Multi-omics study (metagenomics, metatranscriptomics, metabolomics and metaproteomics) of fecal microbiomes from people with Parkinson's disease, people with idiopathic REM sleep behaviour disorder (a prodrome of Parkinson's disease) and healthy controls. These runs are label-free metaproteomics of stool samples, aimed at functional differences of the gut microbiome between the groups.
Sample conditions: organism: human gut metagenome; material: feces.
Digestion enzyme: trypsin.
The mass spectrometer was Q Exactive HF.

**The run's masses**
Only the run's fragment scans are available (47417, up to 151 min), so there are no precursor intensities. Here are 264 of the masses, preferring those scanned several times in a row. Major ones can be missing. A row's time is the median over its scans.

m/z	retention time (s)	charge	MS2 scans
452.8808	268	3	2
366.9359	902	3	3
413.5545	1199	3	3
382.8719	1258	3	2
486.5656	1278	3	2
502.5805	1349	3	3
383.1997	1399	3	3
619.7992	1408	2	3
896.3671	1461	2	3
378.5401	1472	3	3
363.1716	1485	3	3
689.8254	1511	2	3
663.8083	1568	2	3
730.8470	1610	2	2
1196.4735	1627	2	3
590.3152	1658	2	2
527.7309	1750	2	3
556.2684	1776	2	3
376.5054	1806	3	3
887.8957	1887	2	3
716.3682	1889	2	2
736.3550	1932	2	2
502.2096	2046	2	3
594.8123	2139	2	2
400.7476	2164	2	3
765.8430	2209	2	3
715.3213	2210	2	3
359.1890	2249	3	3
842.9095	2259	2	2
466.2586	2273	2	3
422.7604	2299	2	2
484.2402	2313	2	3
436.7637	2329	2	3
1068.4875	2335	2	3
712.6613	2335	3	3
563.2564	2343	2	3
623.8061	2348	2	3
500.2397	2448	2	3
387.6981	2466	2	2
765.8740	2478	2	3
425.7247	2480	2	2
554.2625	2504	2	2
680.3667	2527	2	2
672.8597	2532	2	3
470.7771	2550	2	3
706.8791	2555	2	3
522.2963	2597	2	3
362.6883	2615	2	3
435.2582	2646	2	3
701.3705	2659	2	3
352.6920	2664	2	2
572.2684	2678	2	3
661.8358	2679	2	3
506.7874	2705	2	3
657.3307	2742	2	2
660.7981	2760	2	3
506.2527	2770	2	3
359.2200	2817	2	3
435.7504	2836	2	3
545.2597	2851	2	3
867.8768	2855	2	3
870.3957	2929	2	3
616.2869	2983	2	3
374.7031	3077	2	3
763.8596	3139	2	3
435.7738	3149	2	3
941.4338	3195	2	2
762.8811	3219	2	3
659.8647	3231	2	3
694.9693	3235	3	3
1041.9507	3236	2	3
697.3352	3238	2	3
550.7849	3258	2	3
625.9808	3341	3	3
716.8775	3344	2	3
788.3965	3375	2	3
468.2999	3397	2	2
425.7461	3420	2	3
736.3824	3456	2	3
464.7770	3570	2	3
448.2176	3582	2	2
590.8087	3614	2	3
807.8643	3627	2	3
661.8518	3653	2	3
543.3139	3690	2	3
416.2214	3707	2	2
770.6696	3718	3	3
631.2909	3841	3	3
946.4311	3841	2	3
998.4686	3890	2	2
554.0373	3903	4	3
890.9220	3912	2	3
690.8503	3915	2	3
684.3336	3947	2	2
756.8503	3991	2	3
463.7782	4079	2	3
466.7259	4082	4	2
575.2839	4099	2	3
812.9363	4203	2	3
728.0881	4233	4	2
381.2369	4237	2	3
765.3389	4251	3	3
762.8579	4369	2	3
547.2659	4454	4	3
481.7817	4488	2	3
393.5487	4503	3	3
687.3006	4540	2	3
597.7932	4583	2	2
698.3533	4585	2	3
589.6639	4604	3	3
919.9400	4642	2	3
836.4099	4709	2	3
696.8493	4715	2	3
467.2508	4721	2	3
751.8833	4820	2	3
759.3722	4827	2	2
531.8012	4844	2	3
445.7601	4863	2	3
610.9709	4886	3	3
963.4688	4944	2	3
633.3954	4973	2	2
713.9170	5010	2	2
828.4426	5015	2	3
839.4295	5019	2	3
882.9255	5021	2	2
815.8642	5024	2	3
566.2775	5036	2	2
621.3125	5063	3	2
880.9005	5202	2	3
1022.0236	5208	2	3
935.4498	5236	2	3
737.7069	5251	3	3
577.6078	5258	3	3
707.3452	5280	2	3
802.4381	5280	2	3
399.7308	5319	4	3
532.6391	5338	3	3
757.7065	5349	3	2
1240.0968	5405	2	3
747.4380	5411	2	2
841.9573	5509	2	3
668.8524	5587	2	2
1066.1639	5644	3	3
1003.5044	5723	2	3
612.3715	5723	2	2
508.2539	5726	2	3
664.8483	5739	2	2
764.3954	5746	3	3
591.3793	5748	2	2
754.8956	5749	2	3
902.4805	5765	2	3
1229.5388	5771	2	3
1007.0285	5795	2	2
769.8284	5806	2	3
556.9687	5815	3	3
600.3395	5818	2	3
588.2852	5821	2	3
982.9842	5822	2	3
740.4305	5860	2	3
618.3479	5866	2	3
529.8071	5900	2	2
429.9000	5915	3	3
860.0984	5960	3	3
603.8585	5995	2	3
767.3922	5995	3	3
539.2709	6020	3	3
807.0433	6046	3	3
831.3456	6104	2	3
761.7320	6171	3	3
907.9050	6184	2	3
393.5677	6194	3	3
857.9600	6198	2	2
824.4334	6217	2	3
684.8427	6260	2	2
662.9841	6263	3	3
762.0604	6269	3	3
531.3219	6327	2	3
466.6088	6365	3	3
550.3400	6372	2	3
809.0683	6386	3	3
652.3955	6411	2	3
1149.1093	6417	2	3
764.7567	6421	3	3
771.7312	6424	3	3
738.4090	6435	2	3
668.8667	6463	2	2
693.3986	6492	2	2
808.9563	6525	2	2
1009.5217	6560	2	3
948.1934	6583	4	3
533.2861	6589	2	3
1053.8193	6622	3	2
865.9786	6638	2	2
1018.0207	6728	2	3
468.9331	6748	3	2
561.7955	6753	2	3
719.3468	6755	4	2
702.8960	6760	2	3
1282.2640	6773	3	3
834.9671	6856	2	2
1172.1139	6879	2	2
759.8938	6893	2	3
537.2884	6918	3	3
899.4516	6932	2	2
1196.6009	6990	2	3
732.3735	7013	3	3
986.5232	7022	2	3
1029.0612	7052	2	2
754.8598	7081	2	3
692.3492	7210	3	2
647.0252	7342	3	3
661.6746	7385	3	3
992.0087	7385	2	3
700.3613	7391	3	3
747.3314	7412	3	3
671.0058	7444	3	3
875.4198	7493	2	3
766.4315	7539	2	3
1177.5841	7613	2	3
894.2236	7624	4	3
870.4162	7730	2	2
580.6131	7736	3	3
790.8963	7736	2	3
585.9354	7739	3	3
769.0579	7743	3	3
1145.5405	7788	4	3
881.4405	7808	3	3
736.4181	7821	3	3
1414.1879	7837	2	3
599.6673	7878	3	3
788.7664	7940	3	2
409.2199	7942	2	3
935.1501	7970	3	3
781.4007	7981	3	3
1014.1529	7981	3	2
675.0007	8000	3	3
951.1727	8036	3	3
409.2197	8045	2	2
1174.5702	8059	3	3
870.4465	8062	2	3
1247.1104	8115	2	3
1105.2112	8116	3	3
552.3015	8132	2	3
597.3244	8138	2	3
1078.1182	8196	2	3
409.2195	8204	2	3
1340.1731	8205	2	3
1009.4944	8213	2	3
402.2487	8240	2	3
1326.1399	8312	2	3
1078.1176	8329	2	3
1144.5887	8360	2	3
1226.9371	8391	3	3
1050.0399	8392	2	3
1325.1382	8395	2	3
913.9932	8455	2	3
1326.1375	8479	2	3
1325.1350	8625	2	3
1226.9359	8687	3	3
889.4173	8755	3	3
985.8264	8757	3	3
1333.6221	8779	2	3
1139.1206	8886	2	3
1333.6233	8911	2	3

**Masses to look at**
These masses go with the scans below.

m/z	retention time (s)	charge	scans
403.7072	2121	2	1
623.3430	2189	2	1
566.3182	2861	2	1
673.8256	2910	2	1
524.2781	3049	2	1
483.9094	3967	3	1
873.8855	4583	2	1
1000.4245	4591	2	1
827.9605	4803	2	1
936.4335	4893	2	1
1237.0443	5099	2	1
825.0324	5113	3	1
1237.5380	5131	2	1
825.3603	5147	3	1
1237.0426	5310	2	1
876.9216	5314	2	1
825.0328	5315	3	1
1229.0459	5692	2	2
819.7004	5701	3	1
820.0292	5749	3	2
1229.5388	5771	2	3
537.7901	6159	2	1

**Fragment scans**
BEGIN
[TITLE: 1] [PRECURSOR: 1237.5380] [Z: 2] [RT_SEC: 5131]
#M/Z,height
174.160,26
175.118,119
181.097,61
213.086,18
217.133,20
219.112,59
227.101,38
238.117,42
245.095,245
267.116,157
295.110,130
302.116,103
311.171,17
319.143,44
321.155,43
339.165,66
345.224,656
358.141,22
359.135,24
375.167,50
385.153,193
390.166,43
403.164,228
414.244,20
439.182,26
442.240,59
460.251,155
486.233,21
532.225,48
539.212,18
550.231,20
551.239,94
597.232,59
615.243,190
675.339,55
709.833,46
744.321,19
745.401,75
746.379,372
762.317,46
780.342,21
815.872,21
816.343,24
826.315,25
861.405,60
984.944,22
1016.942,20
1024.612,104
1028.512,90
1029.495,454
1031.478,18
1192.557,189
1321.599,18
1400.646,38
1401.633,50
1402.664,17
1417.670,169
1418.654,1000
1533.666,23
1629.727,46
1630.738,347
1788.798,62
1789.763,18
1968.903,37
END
Fragment assignments: y1 +R 175.118 | y3 +GI 345.224 | y4 +N[+0.9840] 460.251 | y6 +SQ 675.339 | y7 +A 746.379 | y8 +D 861.405 | y10 +PA 1029.495 | y11 +Y 1192.557 | y12 +E 1321.599 | y13 +P 1418.654 | y13^2+ 709.833 | y14 +D 1533.666 | y15 +P 1630.738 | y15^2+ 815.872 | y17 +GT 1788.798 | y19^2+ +PM[+15.9949] 1016.942 | b2 +YM 295.110 | y4-H2O 442.240 | y13-H2O 1400.646 | y13-NH3 1401.633 | y19-CH4SO^2+ 984.944 | b7-CH4SO 780.342 | b7-H2O 826.315 | a2 267.116 | internal-PD 213.086 | internal-PE 227.101 | internal-PM[+15.9949] 245.095 | internal-PM[+15.9949]G 302.116 | internal-PEY 390.166 | internal-PM[+15.9949]GT 403.164 | internal-PDPE 439.182 | internal-PM[+15.9949]GTPD 615.243
Putative peptide: YMFPM[+15.9949]GTPDPEYPADASQN[+0.9840]GIR [0.95]

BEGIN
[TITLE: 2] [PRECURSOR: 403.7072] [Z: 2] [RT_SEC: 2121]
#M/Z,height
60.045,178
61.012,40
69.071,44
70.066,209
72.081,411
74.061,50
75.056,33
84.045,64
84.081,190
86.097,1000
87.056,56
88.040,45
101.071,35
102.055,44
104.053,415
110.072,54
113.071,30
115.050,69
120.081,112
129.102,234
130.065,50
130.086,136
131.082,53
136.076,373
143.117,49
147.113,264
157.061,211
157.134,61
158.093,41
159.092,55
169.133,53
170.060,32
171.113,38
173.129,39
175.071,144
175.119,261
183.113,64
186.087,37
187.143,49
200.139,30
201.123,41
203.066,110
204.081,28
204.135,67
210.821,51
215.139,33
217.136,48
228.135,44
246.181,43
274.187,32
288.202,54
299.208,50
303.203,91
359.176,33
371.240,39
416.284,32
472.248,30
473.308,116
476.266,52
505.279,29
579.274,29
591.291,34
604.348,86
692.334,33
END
Fragment assignments: y1 +K 147.113 | y2 +V 246.181 | y3 +G 303.203 | y4 +L 416.284 | y5 +G 473.308 | y6 +M 604.348 | b2 +SD 203.066 | y1-H2O 129.102 | y1-NH3 130.086 | a1 60.045 | a2 175.071 | internal-GL-CO 143.117 | internal-GL 171.113 | internal-GLG 228.135 | internal-MGLG 359.176 | imm. V 72.081 | imm. K-NH3 84.081 | imm. L/I 86.097 | imm. D 88.040 | imm. M 104.053
Putative peptide: SDMGLGVK [0.99]

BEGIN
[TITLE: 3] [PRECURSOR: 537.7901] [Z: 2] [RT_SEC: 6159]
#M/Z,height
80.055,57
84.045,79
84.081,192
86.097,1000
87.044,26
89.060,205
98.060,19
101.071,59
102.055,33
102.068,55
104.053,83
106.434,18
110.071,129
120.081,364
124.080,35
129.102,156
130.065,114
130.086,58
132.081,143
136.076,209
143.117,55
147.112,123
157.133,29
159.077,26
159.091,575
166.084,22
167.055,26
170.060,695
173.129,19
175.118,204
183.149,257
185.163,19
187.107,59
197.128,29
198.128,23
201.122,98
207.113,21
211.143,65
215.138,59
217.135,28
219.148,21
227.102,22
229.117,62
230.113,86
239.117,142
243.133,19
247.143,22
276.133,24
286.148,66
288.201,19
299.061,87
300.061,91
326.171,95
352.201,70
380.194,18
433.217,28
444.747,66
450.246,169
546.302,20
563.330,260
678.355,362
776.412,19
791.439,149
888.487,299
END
Fragment assignments: y1 +R 175.118 | y3 +FQ 450.246 | y4 +I 563.330 | y5 +D 678.355 | y6 +I 791.439 | y7 +P 888.487 | y7^2+ 444.747 | y2-NH3 286.148 | y3-NH3 433.217 | y4-NH3 546.302 | internal-PI-CO 183.149 | internal-ID-CO 201.122 | internal-PI 211.143 | internal-ID 229.117 | internal-FQ 276.133 | internal-PID 326.171 | imm. Q-NH3 84.045 | imm. L/I 86.097 | imm. Q 101.071 | imm. F 120.081 | imm. W 159.091
Putative peptide: WPIDIFQR [0.95]

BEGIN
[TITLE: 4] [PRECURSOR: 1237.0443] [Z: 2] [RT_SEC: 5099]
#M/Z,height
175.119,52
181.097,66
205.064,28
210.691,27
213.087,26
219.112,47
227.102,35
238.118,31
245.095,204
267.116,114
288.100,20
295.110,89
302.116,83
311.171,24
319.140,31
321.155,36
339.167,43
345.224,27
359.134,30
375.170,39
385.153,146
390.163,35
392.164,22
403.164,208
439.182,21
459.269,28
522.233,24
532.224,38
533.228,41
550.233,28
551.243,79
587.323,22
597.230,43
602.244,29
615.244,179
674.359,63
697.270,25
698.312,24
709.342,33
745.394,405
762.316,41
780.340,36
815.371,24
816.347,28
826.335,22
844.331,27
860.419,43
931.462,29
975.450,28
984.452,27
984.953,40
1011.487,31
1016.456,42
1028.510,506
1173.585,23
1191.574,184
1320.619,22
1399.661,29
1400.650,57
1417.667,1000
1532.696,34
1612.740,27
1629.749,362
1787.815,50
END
Compared with scan 1, the neutral mass is about 0.99 Da lighter. Recurring here: that scan's b2, y1 and y3. Moved by the same mass: that scan's y4 to 459.269, y6 to 674.359, y7 to 745.394, y8 to 860.419, y10 to 1028.510.
Fragment assignments: y1 +R 175.119 | y3 +GI 345.224 | y4 +N 459.269 | y5 +Q 587.323 | y6 +S 674.359 | y7 +A 745.394 | y8 +D 860.419 | y9 +A 931.462 | y10 +P 1028.510 | y11 +Y 1191.574 | y12 +E 1320.619 | y13 +P 1417.667 | y13^2+ 709.342 | y14 +D 1532.696 | y15 +P 1629.749 | y15^2+ 815.371 | y17 +GT 1787.815 | y19^2+ +PM[+15.9949] 1016.456 | b2 +YM 295.110 | b7 844.331 | y10-NH3 1011.487 | y13-H2O 1399.661 | y13-NH3 1400.650 | y19-CH4SO^2+ 984.452 | b7-CH4SO 780.340 | a2 267.116 | internal-M[+15.9949]G 205.064 | internal-PD 213.087 | internal-PE 227.102 | internal-PM[+15.9949] 245.095 | internal-PM[+15.9949]G 302.116 | internal-PEY 390.163 | internal-FPM[+15.9949] 392.164 | internal-PM[+15.9949]GT 403.164 | internal-PDPE 439.182 | internal-PDPEY 602.244 | internal-PM[+15.9949]GTPD 615.244 | y19-CH4SO^2+ isotope 984.953
Putative peptide: YMFPM[+15.9949]GTPDPEYPADASQNGIR [0.99]

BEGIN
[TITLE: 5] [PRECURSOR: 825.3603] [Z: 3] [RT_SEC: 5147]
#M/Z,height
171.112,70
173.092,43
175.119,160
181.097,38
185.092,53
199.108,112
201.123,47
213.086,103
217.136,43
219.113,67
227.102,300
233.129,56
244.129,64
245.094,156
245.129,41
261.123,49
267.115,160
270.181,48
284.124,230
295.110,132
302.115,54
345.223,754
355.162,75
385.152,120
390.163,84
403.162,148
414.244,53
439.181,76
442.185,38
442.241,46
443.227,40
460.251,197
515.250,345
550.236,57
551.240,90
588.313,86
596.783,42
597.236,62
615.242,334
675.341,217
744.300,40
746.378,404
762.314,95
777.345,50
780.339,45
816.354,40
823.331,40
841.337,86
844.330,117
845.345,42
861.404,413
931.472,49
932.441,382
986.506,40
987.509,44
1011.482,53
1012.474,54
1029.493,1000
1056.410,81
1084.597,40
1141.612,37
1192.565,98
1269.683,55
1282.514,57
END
The same neutral mass as scan 1, at another charge and at about the same time. The peaks in common include that scan's y1, y3, y4, y6, y7, y8, y10 and y11.
Fragment assignments: y1 +R 175.119 | y3 +GI 345.223 | y4 +N[+0.9840] 460.251 | y5 +Q 588.313 | y6 +S 675.341 | y7 +A 746.378 | y8 +D 861.404 | y9 +A 932.441 | y10 +P 1029.493 | y10^2+ 515.250 | y11 +Y 1192.565 | y11^2+ 596.783 | b2 +YM 295.110 | b7 844.330 | b9 +PD 1056.410 | b11 +PE 1282.514 | y4-H2O 442.241 | y4-NH3 443.227 | y10-H2O 1011.482 | y10-NH3 1012.474 | b7-CH4SO 780.339 | a2 267.115 | internal-GI 171.112 | internal-TP-H2O 181.097 | internal-PD-CO 185.092 | internal-TP 199.108 | internal-PD 213.086 | internal-PE 227.102 | internal-YP-CO 233.129 | internal-PM[+15.9949] 245.094 | internal-FP 245.129 | internal-YP 261.123 | internal-PAD 284.124 | internal-PM[+15.9949]G 302.115 | internal-PADA 355.162 | internal-PEY 390.163 | internal-PM[+15.9949]GT 403.162 | internal-PDPE 439.181 | internal-PM[+15.9949]GTPD 615.242
Putative peptide: YMFPM[+15.9949]GTPDPEYPADASQN[+0.9840]GIR [0.85]; YMFP[+15.9949]MGTPDPEYPADASQN[+0.9840]GIR [0.10]
The doubt is over which residue is modified.

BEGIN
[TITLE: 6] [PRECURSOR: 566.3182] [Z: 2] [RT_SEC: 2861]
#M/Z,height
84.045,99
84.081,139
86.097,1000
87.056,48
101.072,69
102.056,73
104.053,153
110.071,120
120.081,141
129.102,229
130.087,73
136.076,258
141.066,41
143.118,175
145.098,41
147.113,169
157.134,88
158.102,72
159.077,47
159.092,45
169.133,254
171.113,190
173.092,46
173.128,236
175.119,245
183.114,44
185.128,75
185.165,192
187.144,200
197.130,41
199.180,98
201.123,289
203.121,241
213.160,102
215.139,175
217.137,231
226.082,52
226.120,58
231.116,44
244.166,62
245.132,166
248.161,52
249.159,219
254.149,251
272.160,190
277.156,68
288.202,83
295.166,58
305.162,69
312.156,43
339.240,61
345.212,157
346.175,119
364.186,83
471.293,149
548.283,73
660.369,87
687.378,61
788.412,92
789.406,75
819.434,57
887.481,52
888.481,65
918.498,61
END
Fragment assignments: none
Putative peptide: no reliable match

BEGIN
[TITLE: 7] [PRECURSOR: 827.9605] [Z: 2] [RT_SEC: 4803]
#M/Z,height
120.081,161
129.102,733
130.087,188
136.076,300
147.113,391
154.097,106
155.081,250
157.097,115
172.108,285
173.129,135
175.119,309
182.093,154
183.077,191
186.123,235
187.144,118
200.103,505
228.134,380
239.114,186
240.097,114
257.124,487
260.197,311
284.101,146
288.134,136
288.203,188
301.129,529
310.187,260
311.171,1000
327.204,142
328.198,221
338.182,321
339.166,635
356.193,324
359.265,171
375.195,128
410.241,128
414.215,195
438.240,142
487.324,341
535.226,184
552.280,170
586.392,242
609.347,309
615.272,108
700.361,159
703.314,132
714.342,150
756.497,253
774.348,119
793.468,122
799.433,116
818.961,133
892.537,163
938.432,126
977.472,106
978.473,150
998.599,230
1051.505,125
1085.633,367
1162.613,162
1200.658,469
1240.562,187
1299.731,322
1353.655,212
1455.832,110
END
Fragment assignments: y1 +K 147.113 | y2 +L 260.197 | y3 +V 359.265 | y4 +Q 487.324 | y5 +V 586.392 | y7 +GL 756.497 | y10 +GGQ 998.599 | y11 +S 1085.633 | y12 +D 1200.658 | y13 +V 1299.731 | b2 +QA 200.103 | b3 +G 257.124 | b4 +V 356.193 | b8 714.342 | y1-H2O 129.102 | y1-NH3 130.087 | b2-H2O 182.093 | b2-NH3 183.077 | b3-H2O 239.114 | b3-NH3 240.097 | b4-H2O 338.182 | b4-NH3 339.166 | b6-H2O 552.280 | b11-H2O 938.432 | a2 172.108 | a4 328.198 | parent-H2O^2+ 818.961 | internal-GV 157.097 | internal-VQ 228.134 | internal-VQV 327.204
Putative peptide: QAGVVDSGGQGLVQVLK [0.99]

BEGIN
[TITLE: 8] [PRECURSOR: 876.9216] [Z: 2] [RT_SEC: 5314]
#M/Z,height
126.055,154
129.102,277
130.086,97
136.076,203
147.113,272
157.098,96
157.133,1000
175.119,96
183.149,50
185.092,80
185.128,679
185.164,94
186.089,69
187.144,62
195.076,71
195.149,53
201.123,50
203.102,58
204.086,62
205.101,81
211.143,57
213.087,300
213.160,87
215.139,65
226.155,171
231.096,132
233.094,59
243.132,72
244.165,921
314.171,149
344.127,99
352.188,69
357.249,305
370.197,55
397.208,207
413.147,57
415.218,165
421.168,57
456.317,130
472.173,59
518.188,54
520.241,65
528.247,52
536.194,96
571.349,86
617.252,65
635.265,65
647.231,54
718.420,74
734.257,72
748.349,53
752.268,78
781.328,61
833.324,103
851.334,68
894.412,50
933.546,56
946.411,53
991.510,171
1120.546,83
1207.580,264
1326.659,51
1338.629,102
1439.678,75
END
Fragment assignments: y1 +K 147.113 | y2 +P 244.165 | y3 +L 357.249 | y4 +V 456.317 | y5 +D 571.349 | y6 +F 718.420 | y9 +DGT 991.510 | y10 +E 1120.546 | y11 +S 1207.580 | y12 +M 1338.629 | y13 +T 1439.678 | b2 +AI 185.128 | b3 +E 314.171 | b4 +T 415.218 | y1-H2O 129.102 | y1-NH3 130.086 | y2-H2O 226.155 | b4-H2O 397.208 | b5-H2O 528.247 | a2 157.133 | internal-LP-CO 183.149 | internal-VL-CO 185.164 | internal-ET-CO 203.102 | internal-TM-CO 205.101 | internal-LP 211.143 | internal-ET-H2O 213.087 | internal-VL 213.160 | internal-IE-CO 215.139 | internal-ET 231.096 | internal-TM 233.094 | internal-IE 243.132 | internal-DGTF 421.168
Putative peptide: AIETMSEDGTFDVLPK [0.99]

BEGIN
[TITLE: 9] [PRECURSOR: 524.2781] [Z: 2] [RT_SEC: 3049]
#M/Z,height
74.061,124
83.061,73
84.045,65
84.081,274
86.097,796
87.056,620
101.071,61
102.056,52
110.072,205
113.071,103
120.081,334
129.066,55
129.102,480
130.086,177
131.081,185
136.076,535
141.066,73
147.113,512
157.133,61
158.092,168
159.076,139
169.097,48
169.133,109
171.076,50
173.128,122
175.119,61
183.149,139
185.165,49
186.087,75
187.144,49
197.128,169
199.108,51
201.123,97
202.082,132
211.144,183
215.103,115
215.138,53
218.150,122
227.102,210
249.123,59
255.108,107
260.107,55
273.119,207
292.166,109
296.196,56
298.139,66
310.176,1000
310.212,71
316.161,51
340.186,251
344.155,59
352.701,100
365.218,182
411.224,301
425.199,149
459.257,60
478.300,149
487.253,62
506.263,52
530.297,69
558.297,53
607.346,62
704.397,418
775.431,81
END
Fragment assignments: y1 +K 147.113 | y2 +A 218.150 | y3 +F 365.218 | y4 +L 478.300 | y5 +E 607.346 | y6 +P 704.397 | y6^2+ 352.701 | y7 +A 775.431 | b2 +AS 159.076 | b3 +N 273.119 | b4 +A 344.155 | y1-H2O 129.102 | y1-NH3 130.086 | y2-NH3 201.123 | b2-H2O 141.066 | b3-H2O 255.108 | a2 131.081 | a4 316.161 | internal-APE 298.139 | internal-PEL 340.186 | internal-APEL 411.224 | internal-PELF 487.253 | imm. E-H2O 84.045 | imm. K-NH3 84.081 | imm. L/I 86.097 | imm. N 87.056 | imm. E 102.056 | imm. F 120.081
Putative peptide: ASNAPELFAK [0.99]

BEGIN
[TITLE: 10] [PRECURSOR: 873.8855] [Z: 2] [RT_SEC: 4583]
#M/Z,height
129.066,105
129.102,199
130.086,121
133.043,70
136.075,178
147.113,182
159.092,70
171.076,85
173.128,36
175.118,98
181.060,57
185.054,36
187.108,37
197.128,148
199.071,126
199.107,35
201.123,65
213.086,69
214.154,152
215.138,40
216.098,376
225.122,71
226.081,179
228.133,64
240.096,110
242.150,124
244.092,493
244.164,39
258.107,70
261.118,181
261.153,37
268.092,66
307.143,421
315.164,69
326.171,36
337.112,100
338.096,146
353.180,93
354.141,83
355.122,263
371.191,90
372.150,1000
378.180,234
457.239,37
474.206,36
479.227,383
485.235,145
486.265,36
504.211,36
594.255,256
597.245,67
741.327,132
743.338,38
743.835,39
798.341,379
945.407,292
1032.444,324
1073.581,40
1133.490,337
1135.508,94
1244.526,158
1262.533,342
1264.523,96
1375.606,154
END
Fragment assignments: y1 +K 147.113 | y2 +C[+57.0215] 307.143 | y3 +A 378.180 | y4 +T 479.227 | y5 +D 594.255 | y6 +F 741.327 | y7 +G 798.341 | y8 +F 945.407 | y9 +S 1032.444 | y10 +T 1133.490 | y11 +E 1262.533 | y12 +I 1375.606 | b2 +NE 244.092 | b3 +Q 372.150 | b4 +I 485.235 | y1-H2O 129.102 | y1-NH3 130.086 | y11-H2O 1244.526 | y13-H2O^2+ 743.338 | y13-NH3^2+ 743.835 | b2-H2O 226.081 | b3-H2O 354.141 | b3-NH3 355.122 | b5-NH3 597.245 | b10-H2O 1135.508 | a2 216.098 | a4 457.239 | internal-QI-CO 214.154 | internal-EQ-H2O 240.096 | internal-QI 242.150 | internal-EQ 258.107 | internal-EQI-H2O 353.180 | internal-EQI 371.191 | imm. C(cam) 133.043
Putative peptide: NEQIETSFGFDTAC[+57.0215]K [0.99]

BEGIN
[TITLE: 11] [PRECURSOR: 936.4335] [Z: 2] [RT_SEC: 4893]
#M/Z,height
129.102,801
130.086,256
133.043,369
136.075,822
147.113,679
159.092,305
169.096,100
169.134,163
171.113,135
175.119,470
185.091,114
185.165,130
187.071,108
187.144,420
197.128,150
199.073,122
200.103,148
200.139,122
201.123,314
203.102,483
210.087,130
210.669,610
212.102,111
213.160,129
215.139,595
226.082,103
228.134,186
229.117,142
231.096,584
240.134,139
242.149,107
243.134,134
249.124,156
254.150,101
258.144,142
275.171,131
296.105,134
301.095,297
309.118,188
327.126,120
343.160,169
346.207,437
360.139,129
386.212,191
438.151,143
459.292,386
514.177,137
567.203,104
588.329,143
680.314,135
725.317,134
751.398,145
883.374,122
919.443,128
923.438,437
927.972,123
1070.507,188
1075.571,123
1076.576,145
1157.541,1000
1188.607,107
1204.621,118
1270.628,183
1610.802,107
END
Fragment assignments: y1 +K 147.113 | y2 +Q 275.171 | y3 +A 346.207 | y4 +L 459.292 | y5 +E 588.329 | y6 +Y 751.398 | y8 +GD 923.438 | y9 +F 1070.507 | y10 +S 1157.541 | y11 +I 1270.628 | b2 +TE 231.096 | b3 +E 360.139 | y1-H2O 129.102 | y1-NH3 130.086 | y2-NH3 258.144 | b5-NH3 514.177 | a2 203.102 | internal-AQ 200.103 | internal-IS 201.123 | internal-EL-CO 215.139 | internal-GAI 242.149 | internal-EL 243.134 | imm. Y 136.075
Putative peptide: TEENGAISFGDYELAQK [0.99]

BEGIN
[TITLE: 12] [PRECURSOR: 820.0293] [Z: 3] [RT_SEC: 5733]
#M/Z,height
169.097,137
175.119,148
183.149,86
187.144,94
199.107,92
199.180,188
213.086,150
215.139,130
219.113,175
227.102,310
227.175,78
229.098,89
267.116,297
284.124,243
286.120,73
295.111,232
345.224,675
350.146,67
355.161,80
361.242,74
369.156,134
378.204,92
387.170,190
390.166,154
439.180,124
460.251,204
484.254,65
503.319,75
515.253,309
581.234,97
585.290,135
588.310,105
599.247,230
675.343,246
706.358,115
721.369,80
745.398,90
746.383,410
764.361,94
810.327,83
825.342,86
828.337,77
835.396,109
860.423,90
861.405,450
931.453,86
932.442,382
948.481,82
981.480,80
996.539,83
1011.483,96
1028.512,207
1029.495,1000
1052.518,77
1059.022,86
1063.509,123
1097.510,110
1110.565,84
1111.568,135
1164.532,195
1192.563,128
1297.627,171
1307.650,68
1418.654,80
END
Relative to scan 5, the neutral mass is about 15.99 Da lighter. The peaks in common include scan 5's y5, y6, y7, y8, y9, y10, y10^2+ and y11. Shifted by that mass: that scan's b7 to 828.337.
Fragment assignments: y1 +R 175.119 | y3 +GI 345.224 | y4 +N[+0.9840] 460.251 | y5 +Q 588.310 | y6 +S 675.343 | y7 +A 746.383 | y8 +D 861.405 | y9 +A 932.442 | y10 +P 1029.495 | y10^2+ 515.253 | y11 +Y 1192.563 | y13 +PE 1418.654 | b2 +YM 295.111 | b7 828.337 | y10-H2O 1011.483 | b7-H2O 810.327 | a2 267.116 | internal-PA 169.097 | internal-TP 199.107 | internal-PD 213.086 | internal-PE 227.102 | internal-PM 229.098 | internal-PAD 284.124 | internal-PMG 286.120 | internal-PADA 355.161 | internal-PMGT 387.170 | internal-PEY 390.166 | internal-PDPE 439.180 | internal-PMGTPD 599.247
Putative peptide: YMFPMGTPDPEYPADASQN[+0.9840]GIR [0.99]

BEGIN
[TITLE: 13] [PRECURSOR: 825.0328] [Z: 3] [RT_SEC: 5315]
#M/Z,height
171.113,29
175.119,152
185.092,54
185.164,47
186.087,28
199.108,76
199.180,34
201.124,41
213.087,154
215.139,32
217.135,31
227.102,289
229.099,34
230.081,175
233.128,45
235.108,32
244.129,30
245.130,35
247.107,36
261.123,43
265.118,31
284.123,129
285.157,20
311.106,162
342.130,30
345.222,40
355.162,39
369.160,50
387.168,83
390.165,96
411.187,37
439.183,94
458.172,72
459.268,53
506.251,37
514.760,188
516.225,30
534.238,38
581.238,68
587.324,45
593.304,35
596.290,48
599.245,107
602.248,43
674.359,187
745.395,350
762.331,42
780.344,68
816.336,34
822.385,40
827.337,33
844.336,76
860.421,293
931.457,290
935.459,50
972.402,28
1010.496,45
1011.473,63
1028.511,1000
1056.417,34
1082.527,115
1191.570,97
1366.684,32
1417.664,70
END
The same neutral mass as scan 4, in a different charge state, but 4 min later. A modification may sit on another residue here, which would move the fragments between the two sites. The peaks in common include scan 4's y5, y6, y7, y8, y9, y10, y11 and y13.
Fragment assignments: y1 +R 175.119 | y3 +GI 345.222 | y4 +N 459.268 | y5 +Q 587.324 | y6 +S 674.359 | y7 +A 745.395 | y8 +D 860.421 | y9 +A 931.457 | y10 +P 1028.511 | y10^2+ 514.760 | y11 +Y 1191.570 | y11^2+ 596.290 | y13 +PE 1417.664 | b2 +YM[+15.9949] 311.106 | b3 +F 458.172 | b7 844.336 | b9 +PD 1056.417 | y10-H2O 1010.496 | y10-NH3 1011.473 | y10-NH3^2+ 506.251 | b2-CH4SO 247.107 | a7 816.336 | internal-GI 171.113 | internal-PD-CO 185.092 | internal-TP 199.108 | internal-PD 213.087 | internal-FP-CO 217.135 | internal-PE 227.102 | internal-PM 229.099 | internal-YP-CO 233.128 | internal-FP 245.130 | internal-YP 261.123 | internal-PAD 284.123 | internal-NGI 285.157 | internal-DPE 342.130 | internal-PADA 355.162 | internal-PMGT 387.168 | internal-PEY 390.165 | internal-TPDP 411.187 | internal-PDPE 439.183 | internal-PMGTPD 599.245 | internal-PDPEY 602.248
Putative peptide: YM[+15.9949]FPMGTPDPEYPADASQNGIR [0.99]

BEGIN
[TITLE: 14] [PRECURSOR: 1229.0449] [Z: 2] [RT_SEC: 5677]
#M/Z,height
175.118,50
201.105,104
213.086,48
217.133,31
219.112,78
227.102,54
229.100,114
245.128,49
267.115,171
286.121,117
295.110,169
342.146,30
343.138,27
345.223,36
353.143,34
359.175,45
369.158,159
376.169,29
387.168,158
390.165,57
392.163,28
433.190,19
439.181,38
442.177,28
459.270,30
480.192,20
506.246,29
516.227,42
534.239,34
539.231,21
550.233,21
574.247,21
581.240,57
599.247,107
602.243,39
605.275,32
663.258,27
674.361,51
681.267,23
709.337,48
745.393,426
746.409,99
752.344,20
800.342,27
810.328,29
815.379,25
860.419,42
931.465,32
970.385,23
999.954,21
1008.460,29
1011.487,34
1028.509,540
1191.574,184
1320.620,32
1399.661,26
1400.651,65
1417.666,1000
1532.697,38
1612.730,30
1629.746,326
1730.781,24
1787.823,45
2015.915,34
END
Relative to scan 12, the neutral mass is about 0.99 Da lighter. Recurring here: that scan's b2, y1 and y3. Shifted by that mass: that scan's y4 to 459.270, y6 to 674.361, y7 to 745.393, y8 to 860.419, y9 to 931.465.
Fragment assignments: y1 +R 175.118 | y3 +GI 345.223 | y4 +N 459.270 | y6 +SQ 674.361 | y7 +A 745.393 | y8 +D 860.419 | y9 +A 931.465 | y10 +P 1028.509 | y11 +Y 1191.574 | y12 +E 1320.620 | y13 +P 1417.666 | y13^2+ 709.337 | y14 +D 1532.697 | y15 +P 1629.746 | y15^2+ 815.379 | y16 +T 1730.781 | y17 +G 1787.823 | y19 +PM 2015.915 | y19^2+ 1008.460 | b2 +YM 295.110 | b3 +F 442.177 | b4 +P 539.231 | y10-NH3 1011.487 | y13-H2O 1399.661 | y13-NH3 1400.651 | y15-NH3 1612.730 | y19-NH3^2+ 999.954 | b7-H2O 810.328 | a2 267.115 | internal-PM-CO 201.105 | internal-PD 213.086 | internal-FP-CO 217.133 | internal-PE 227.102 | internal-PM 229.100 | internal-FP 245.128 | internal-PMG 286.121 | internal-MFP 376.169 | internal-PMGT 387.168 | internal-PEY 390.165 | internal-FPMG 433.190 | internal-PDPE 439.181 | internal-PMGTPD 599.247 | internal-PDPEY 602.243
Putative peptide: YMFPMGTPDPEYPADASQNGIR [0.99]

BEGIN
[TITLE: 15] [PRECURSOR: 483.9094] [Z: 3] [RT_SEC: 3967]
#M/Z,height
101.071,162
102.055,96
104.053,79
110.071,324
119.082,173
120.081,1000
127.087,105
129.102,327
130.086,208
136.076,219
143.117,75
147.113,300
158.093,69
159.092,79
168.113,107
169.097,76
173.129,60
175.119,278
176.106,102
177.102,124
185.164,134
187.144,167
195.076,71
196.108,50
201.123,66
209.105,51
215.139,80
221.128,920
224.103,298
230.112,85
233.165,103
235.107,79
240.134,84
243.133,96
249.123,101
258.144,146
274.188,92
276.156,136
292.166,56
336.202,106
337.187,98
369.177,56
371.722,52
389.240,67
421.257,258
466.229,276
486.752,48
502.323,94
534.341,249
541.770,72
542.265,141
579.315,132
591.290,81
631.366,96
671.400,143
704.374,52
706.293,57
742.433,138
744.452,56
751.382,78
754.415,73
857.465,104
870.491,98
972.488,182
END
Fragment assignments: y1 +R 175.119 | y2 +V 274.188 | y3 +F 421.257 | y4 +I 534.341 | y5 +H 671.400 | y5^2+ 336.202 | y6 +A 742.433 | y6^2+ 371.722 | y7 +D 857.465 | y8 +D 972.488 | y8^2+ 486.752 | b2 +TF 249.123 | y1-NH3 158.093 | y9-H2O^2+ 541.770 | y9-NH3^2+ 542.265 | a2 221.128 | internal-AH 209.105 | internal-TQ 230.112 | imm. Q 101.071 | imm. H 110.071 | imm. F 120.081
Putative peptide: TFTQDDAHIFVR [0.99]

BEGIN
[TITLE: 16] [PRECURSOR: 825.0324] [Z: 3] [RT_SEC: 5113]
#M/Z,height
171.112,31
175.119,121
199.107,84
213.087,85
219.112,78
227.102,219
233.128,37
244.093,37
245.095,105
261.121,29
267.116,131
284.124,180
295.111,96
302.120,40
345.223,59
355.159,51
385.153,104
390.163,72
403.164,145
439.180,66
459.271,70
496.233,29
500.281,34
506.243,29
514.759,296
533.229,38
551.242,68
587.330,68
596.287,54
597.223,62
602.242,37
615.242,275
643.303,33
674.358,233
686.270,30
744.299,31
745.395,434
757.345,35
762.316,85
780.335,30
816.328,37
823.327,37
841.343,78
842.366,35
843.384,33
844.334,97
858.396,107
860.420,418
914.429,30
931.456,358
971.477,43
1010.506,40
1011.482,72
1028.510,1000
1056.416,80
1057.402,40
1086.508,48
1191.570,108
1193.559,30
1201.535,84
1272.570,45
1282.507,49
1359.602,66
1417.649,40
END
Same precursor as scan 13, but 3 min earlier. A modification may sit on another residue here, which would move the fragments between the two sites. The peaks in common include that scan's y6, y7, y8, y9, y10, y10^2+, y11 and y11^2+.
Fragment assignments: y1 +R 175.119 | y3 +GI 345.223 | y4 +N 459.271 | y5 +Q 587.330 | y6 +S 674.358 | y7 +A 745.395 | y8 +D 860.420 | y9 +A 931.456 | y10 +P 1028.510 | y10^2+ 514.759 | y11 +Y 1191.570 | y11^2+ 596.287 | b2 +YM 295.111 | b5 +FPM[+15.9949] 686.270 | b7 +GT 844.334 | b9 +PD 1056.416 | b11 +PE 1282.507 | y8-NH3 843.384 | y9-NH3 914.429 | y10-H2O 1010.506 | y10-NH3 1011.482 | y10-NH3^2+ 506.243 | b7-CH4SO 780.335 | a2 267.116 | internal-GI 171.112 | internal-TP 199.107 | internal-PD 213.087 | internal-PE 227.102 | internal-YP-CO 233.128 | internal-PM[+15.9949] 245.095 | internal-YP 261.121 | internal-PAD 284.124 | internal-PADA 355.159 | internal-PEY 390.163 | internal-PM[+15.9949]GT 403.164 | internal-PDPE 439.180 | internal-PDPEY 602.242 | internal-PM[+15.9949]GTPD 615.242
Putative peptide: YMFPM[+15.9949]GTPDPEYPADASQNGIR [0.95]

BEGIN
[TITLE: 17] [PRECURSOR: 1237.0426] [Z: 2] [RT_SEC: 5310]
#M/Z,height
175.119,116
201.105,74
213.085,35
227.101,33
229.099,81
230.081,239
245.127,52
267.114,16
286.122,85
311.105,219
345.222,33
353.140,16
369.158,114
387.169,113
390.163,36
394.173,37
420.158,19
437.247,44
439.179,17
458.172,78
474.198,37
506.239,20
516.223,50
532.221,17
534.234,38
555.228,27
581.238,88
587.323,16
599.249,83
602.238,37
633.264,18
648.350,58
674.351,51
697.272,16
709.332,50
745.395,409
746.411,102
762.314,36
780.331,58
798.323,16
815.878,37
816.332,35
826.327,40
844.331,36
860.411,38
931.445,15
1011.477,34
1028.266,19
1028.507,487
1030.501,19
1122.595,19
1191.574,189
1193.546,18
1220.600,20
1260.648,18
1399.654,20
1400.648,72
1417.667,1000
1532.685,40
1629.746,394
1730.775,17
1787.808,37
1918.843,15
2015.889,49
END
Same precursor as scan 4, but 4 min later. A modification may sit on another residue here, which would move the fragments between the two sites. Recurring here: scan 4's y9, y10, y11, y13, y13^2+, y14, y15 and y17.
Fragment assignments: y1 +R 175.119 | y3 +GI 345.222 | y5 +QN 587.323 | y6 +S 674.351 | y7 +A 745.395 | y8 +D 860.411 | y9 +A 931.445 | y10 +P 1028.507 | y11 +Y 1191.574 | y13 +PE 1417.667 | y13^2+ 709.332 | y14 +D 1532.685 | y15 +P 1629.746 | y16 +T 1730.775 | y17 +G 1787.808 | y18 +M 1918.843 | y19 +P 2015.889 | b2 +YM[+15.9949] 311.105 | b3 +F 458.172 | b4 +P 555.228 | b7 +MGT 844.331 | y10-NH3 1011.477 | y13-H2O 1399.654 | y13-NH3 1400.648 | b3-CH4SO 394.173 | b7-CH4SO 780.331 | b7-H2O 826.327 | a7 816.332 | internal-PM-CO 201.105 | internal-PD 213.085 | internal-PE 227.101 | internal-PM 229.099 | internal-FP 245.127 | internal-PMG 286.122 | internal-PMGT 387.169 | internal-PEY 390.163 | internal-PDPE 439.179 | internal-PMGTPD 599.249 | internal-PDPEY 602.238
Putative peptide: YM[+15.9949]FPMGTPDPEYPADASQNGIR [0.99]

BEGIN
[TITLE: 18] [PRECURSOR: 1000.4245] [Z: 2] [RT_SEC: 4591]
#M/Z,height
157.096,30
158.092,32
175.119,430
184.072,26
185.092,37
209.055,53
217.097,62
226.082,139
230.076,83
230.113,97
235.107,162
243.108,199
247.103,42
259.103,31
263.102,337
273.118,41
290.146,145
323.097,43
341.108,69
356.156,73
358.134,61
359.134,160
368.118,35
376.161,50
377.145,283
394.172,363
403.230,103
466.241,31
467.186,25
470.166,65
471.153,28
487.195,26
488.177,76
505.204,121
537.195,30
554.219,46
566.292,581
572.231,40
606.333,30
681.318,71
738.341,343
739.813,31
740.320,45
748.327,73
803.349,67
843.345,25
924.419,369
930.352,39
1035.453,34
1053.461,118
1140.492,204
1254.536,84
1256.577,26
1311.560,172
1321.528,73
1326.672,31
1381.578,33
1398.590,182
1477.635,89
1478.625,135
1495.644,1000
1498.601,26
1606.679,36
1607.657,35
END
Fragment assignments: y1 +R 175.119 | y2 +D 290.146 | y3 +I 403.230 | y4 +Y 566.292 | y5 +D 681.318 | y6 +G 738.341 | y7 +W 924.419 | y8 +E 1053.461 | y9 +S 1140.492 | y10 +N 1254.536 | y11 +G 1311.560 | y12 +S 1398.590 | y13 +P 1495.644 | y13^2+ 748.327 | b2 +FD 263.102 | b3 +N 377.145 | b4 +Q 505.204 | y1-NH3 158.092 | y2-NH3 273.118 | y8-H2O 1035.453 | y13-H2O 1477.635 | y13-NH3 1478.625 | y13-NH3^2+ 739.813 | y14-NH3 1606.679 | y14-H2O^2+ 803.349 | b3-H2O 359.134 | b4-H2O 487.195 | b4-NH3 488.177 | b9-NH3 930.352 | a2 235.107 | internal-PS-CO 157.096 | internal-PS 185.092 | internal-DN 230.076 | internal-NQ 243.108 | internal-SGN 259.103 | internal-PSGN 356.156 | internal-DNQ 358.134 | internal-PSGNSE 572.231 | y13-NH3^2+ isotope 740.320
Putative peptide: FDNQPSGNSEWGDYIDR [0.99]

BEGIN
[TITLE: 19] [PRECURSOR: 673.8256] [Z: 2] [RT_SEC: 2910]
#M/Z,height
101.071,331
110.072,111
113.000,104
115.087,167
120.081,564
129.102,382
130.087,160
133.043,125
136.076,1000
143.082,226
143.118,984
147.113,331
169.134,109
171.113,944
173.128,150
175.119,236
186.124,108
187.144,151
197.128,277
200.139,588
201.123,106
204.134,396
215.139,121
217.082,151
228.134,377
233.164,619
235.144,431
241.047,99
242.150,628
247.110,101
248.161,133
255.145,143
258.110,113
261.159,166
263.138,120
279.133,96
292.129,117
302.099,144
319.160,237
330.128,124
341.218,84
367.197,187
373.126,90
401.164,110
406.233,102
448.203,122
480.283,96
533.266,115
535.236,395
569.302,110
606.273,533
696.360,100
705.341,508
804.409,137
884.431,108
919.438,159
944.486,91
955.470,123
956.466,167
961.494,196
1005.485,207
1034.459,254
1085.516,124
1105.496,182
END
Fragment assignments: y1 +K 147.113 | y2 +G 204.134 | y3 +D 319.160 | y4 +E 448.203 | y5 +S 535.236 | y6 +A 606.273 | y7 +V 705.341 | y8 +V 804.409 | y9 +D 919.438 | y10 +D 1034.459 | y11 +A 1105.496 | b2 +GL 171.113 | b3 +A 242.150 | y1-H2O 129.102 | y1-NH3 130.087 | y2-H2O 186.124 | a2 143.118 | internal-AAD 258.110 | internal-ADD 302.099 | internal-DDV 330.128 | internal-ADDV 401.164
Putative peptide: GLAADDVVASEDGK [0.99]

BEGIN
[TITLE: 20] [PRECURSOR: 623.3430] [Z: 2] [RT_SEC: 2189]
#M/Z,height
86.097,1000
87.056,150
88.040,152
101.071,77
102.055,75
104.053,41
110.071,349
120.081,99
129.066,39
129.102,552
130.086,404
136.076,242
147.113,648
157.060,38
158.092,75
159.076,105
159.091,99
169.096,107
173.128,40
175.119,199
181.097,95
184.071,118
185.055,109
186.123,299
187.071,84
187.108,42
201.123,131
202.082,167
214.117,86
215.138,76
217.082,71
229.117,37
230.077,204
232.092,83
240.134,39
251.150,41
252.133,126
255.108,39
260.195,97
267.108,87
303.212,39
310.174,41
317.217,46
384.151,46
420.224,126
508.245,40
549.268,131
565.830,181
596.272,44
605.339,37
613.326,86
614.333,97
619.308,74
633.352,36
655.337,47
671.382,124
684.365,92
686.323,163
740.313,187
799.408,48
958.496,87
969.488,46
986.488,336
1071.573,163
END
Fragment assignments: y1 +K 147.113 | y2 +I 260.195 | y3 +G 317.217 | y7 633.352 | y11^2+ 565.830 | b5 613.326 | b6 +A 684.365 | b10 986.488 | y1-H2O 129.102 | y1-NH3 130.086 | b2-NH3 255.108 | b3-NH3 384.151 | a1 88.040 | a10 958.496 | parent-H2O^2+ 614.333 | internal-GSG-H2O 184.071 | internal-GSG 202.082 | imm. L/I 86.097 | imm. E 102.055
Putative peptide: DREVIATGSGIK [0.99]

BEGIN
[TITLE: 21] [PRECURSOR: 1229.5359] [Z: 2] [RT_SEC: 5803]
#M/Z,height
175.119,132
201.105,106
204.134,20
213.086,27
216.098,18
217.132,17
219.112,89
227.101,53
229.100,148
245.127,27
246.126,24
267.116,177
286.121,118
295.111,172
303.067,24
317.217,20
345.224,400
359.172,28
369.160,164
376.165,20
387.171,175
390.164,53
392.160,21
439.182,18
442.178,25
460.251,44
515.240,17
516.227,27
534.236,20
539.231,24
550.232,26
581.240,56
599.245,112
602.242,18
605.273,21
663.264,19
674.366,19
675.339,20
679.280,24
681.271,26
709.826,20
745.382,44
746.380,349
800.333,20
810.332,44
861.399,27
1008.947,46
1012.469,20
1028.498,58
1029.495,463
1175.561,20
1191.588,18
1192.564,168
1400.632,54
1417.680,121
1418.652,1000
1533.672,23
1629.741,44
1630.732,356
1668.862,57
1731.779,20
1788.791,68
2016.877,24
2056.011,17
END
Same neutral mass as scan 12, at another charge. The peaks in common include that scan's y3, y4, y6, y7, y8, y10, y11 and y13.
Fragment assignments: y1 +R 175.119 | y3 +GI 345.224 | y4 +N[+0.9840] 460.251 | y6 +SQ 675.339 | y7 +A 746.380 | y8 +D 861.399 | y10 +PA 1029.495 | y11 +Y 1192.564 | y13 +PE 1418.652 | y13^2+ 709.826 | y14 +D 1533.672 | y15 +P 1630.732 | y16 +T 1731.779 | y17 +G 1788.791 | y19 +PM 2016.877 | y19^2+ 1008.947 | b2 +YM 295.111 | b3 +F 442.178 | b4 +P 539.231 | y10-NH3 1012.469 | y13-H2O 1400.632 | b7-H2O 810.332 | a2 267.116 | internal-PM-CO 201.105 | internal-PD 213.086 | internal-SQ 216.098 | internal-FP-CO 217.132 | internal-PE 227.101 | internal-PM 229.100 | internal-FP 245.127 | internal-PMG 286.121 | internal-MFP 376.165 | internal-PMGT 387.171 | internal-PEY 390.164 | internal-PDPE 439.182 | internal-PMGTPD 599.245 | internal-PDPEY 602.242
Putative peptide: YMFPMGTPDPEYPADASQN[+0.9840]GIR [0.99]

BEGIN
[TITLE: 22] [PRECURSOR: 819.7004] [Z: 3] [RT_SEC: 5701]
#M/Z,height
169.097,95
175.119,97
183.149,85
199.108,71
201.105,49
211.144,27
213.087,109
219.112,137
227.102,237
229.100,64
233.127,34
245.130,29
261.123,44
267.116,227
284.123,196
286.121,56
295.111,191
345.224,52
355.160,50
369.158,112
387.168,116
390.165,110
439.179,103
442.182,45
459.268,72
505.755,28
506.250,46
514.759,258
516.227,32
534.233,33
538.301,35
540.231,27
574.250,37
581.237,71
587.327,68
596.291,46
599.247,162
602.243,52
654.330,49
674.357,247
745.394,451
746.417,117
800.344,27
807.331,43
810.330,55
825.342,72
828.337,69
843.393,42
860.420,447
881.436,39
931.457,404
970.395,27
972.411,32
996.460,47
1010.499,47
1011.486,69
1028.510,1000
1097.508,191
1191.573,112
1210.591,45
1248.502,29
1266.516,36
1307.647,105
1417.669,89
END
The same neutral mass as scan 14, at another charge and at about the same time. The peaks in common include scan 14's y4, y6, y7, y8, y9, y10, y11 and y13.
Fragment assignments: y1 +R 175.119 | y3 +GI 345.224 | y4 +N 459.268 | y5 +Q 587.327 | y6 +S 674.357 | y7 +A 745.394 | y8 +D 860.420 | y9 +A 931.457 | y10 +P 1028.510 | y10^2+ 514.759 | y11 +Y 1191.573 | y11^2+ 596.291 | y13 +PE 1417.669 | b2 +YM 295.111 | b3 +F 442.182 | b7 828.337 | b11 1266.516 | y8-NH3 843.393 | y10-H2O 1010.499 | y10-NH3 1011.486 | y10-H2O^2+ 505.755 | y10-NH3^2+ 506.250 | b7-H2O 810.330 | b11-H2O 1248.502 | a2 267.116 | a7 800.344 | internal-PA 169.097 | internal-TP 199.108 | internal-PM-CO 201.105 | internal-PD 213.087 | internal-PE 227.102 | internal-PM 229.100 | internal-YP-CO 233.127 | internal-FP 245.130 | internal-YP 261.123 | internal-PAD 284.123 | internal-PMG 286.121 | internal-PADA 355.160 | internal-PMGT 387.168 | internal-PEY 390.165 | internal-PDPE 439.179 | internal-PMGTPD 599.247 | internal-PDPEY 602.243
Putative peptide: YMFPMGTPDPEYPADASQNGIR [0.99]

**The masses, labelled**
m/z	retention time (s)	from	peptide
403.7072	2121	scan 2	SDMGLGVK
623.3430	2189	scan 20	DREVIATGSGIK
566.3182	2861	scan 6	no label
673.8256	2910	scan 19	GLAADDVVASEDGK
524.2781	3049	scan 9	ASNAPELFAK
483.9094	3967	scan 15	TFTQDDAHIFVR
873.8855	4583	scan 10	NEQIETSFGFDTAC[+57.0215]K
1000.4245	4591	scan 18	FDNQPSGNSEWGDYIDR
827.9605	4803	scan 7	QAGVVDSGGQGLVQVLK
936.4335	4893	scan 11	TEENGAISFGDYELAQK
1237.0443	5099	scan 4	YMFPM[+15.9949]GTPDPEYPADASQNGIR
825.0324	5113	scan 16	YMFPM[+15.9949]GTPDPEYPADASQNGIR
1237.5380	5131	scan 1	YMFPM[+15.9949]GTPDPEYPADASQN[+0.9840]GIR
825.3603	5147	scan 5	YMFPM[+15.9949]GTPDPEYPADASQN[+0.9840]GIR (site uncertain)
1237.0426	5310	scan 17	YM[+15.9949]FPMGTPDPEYPADASQNGIR
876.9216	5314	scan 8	AIETMSEDGTFDVLPK
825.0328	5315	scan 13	YM[+15.9949]FPMGTPDPEYPADASQNGIR
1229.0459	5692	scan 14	YMFPMGTPDPEYPADASQNGIR
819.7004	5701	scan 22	YMFPMGTPDPEYPADASQNGIR
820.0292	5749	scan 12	YMFPMGTPDPEYPADASQN[+0.9840]GIR
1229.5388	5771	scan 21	YMFPMGTPDPEYPADASQN[+0.9840]GIR
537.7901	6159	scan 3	WPIDIFQR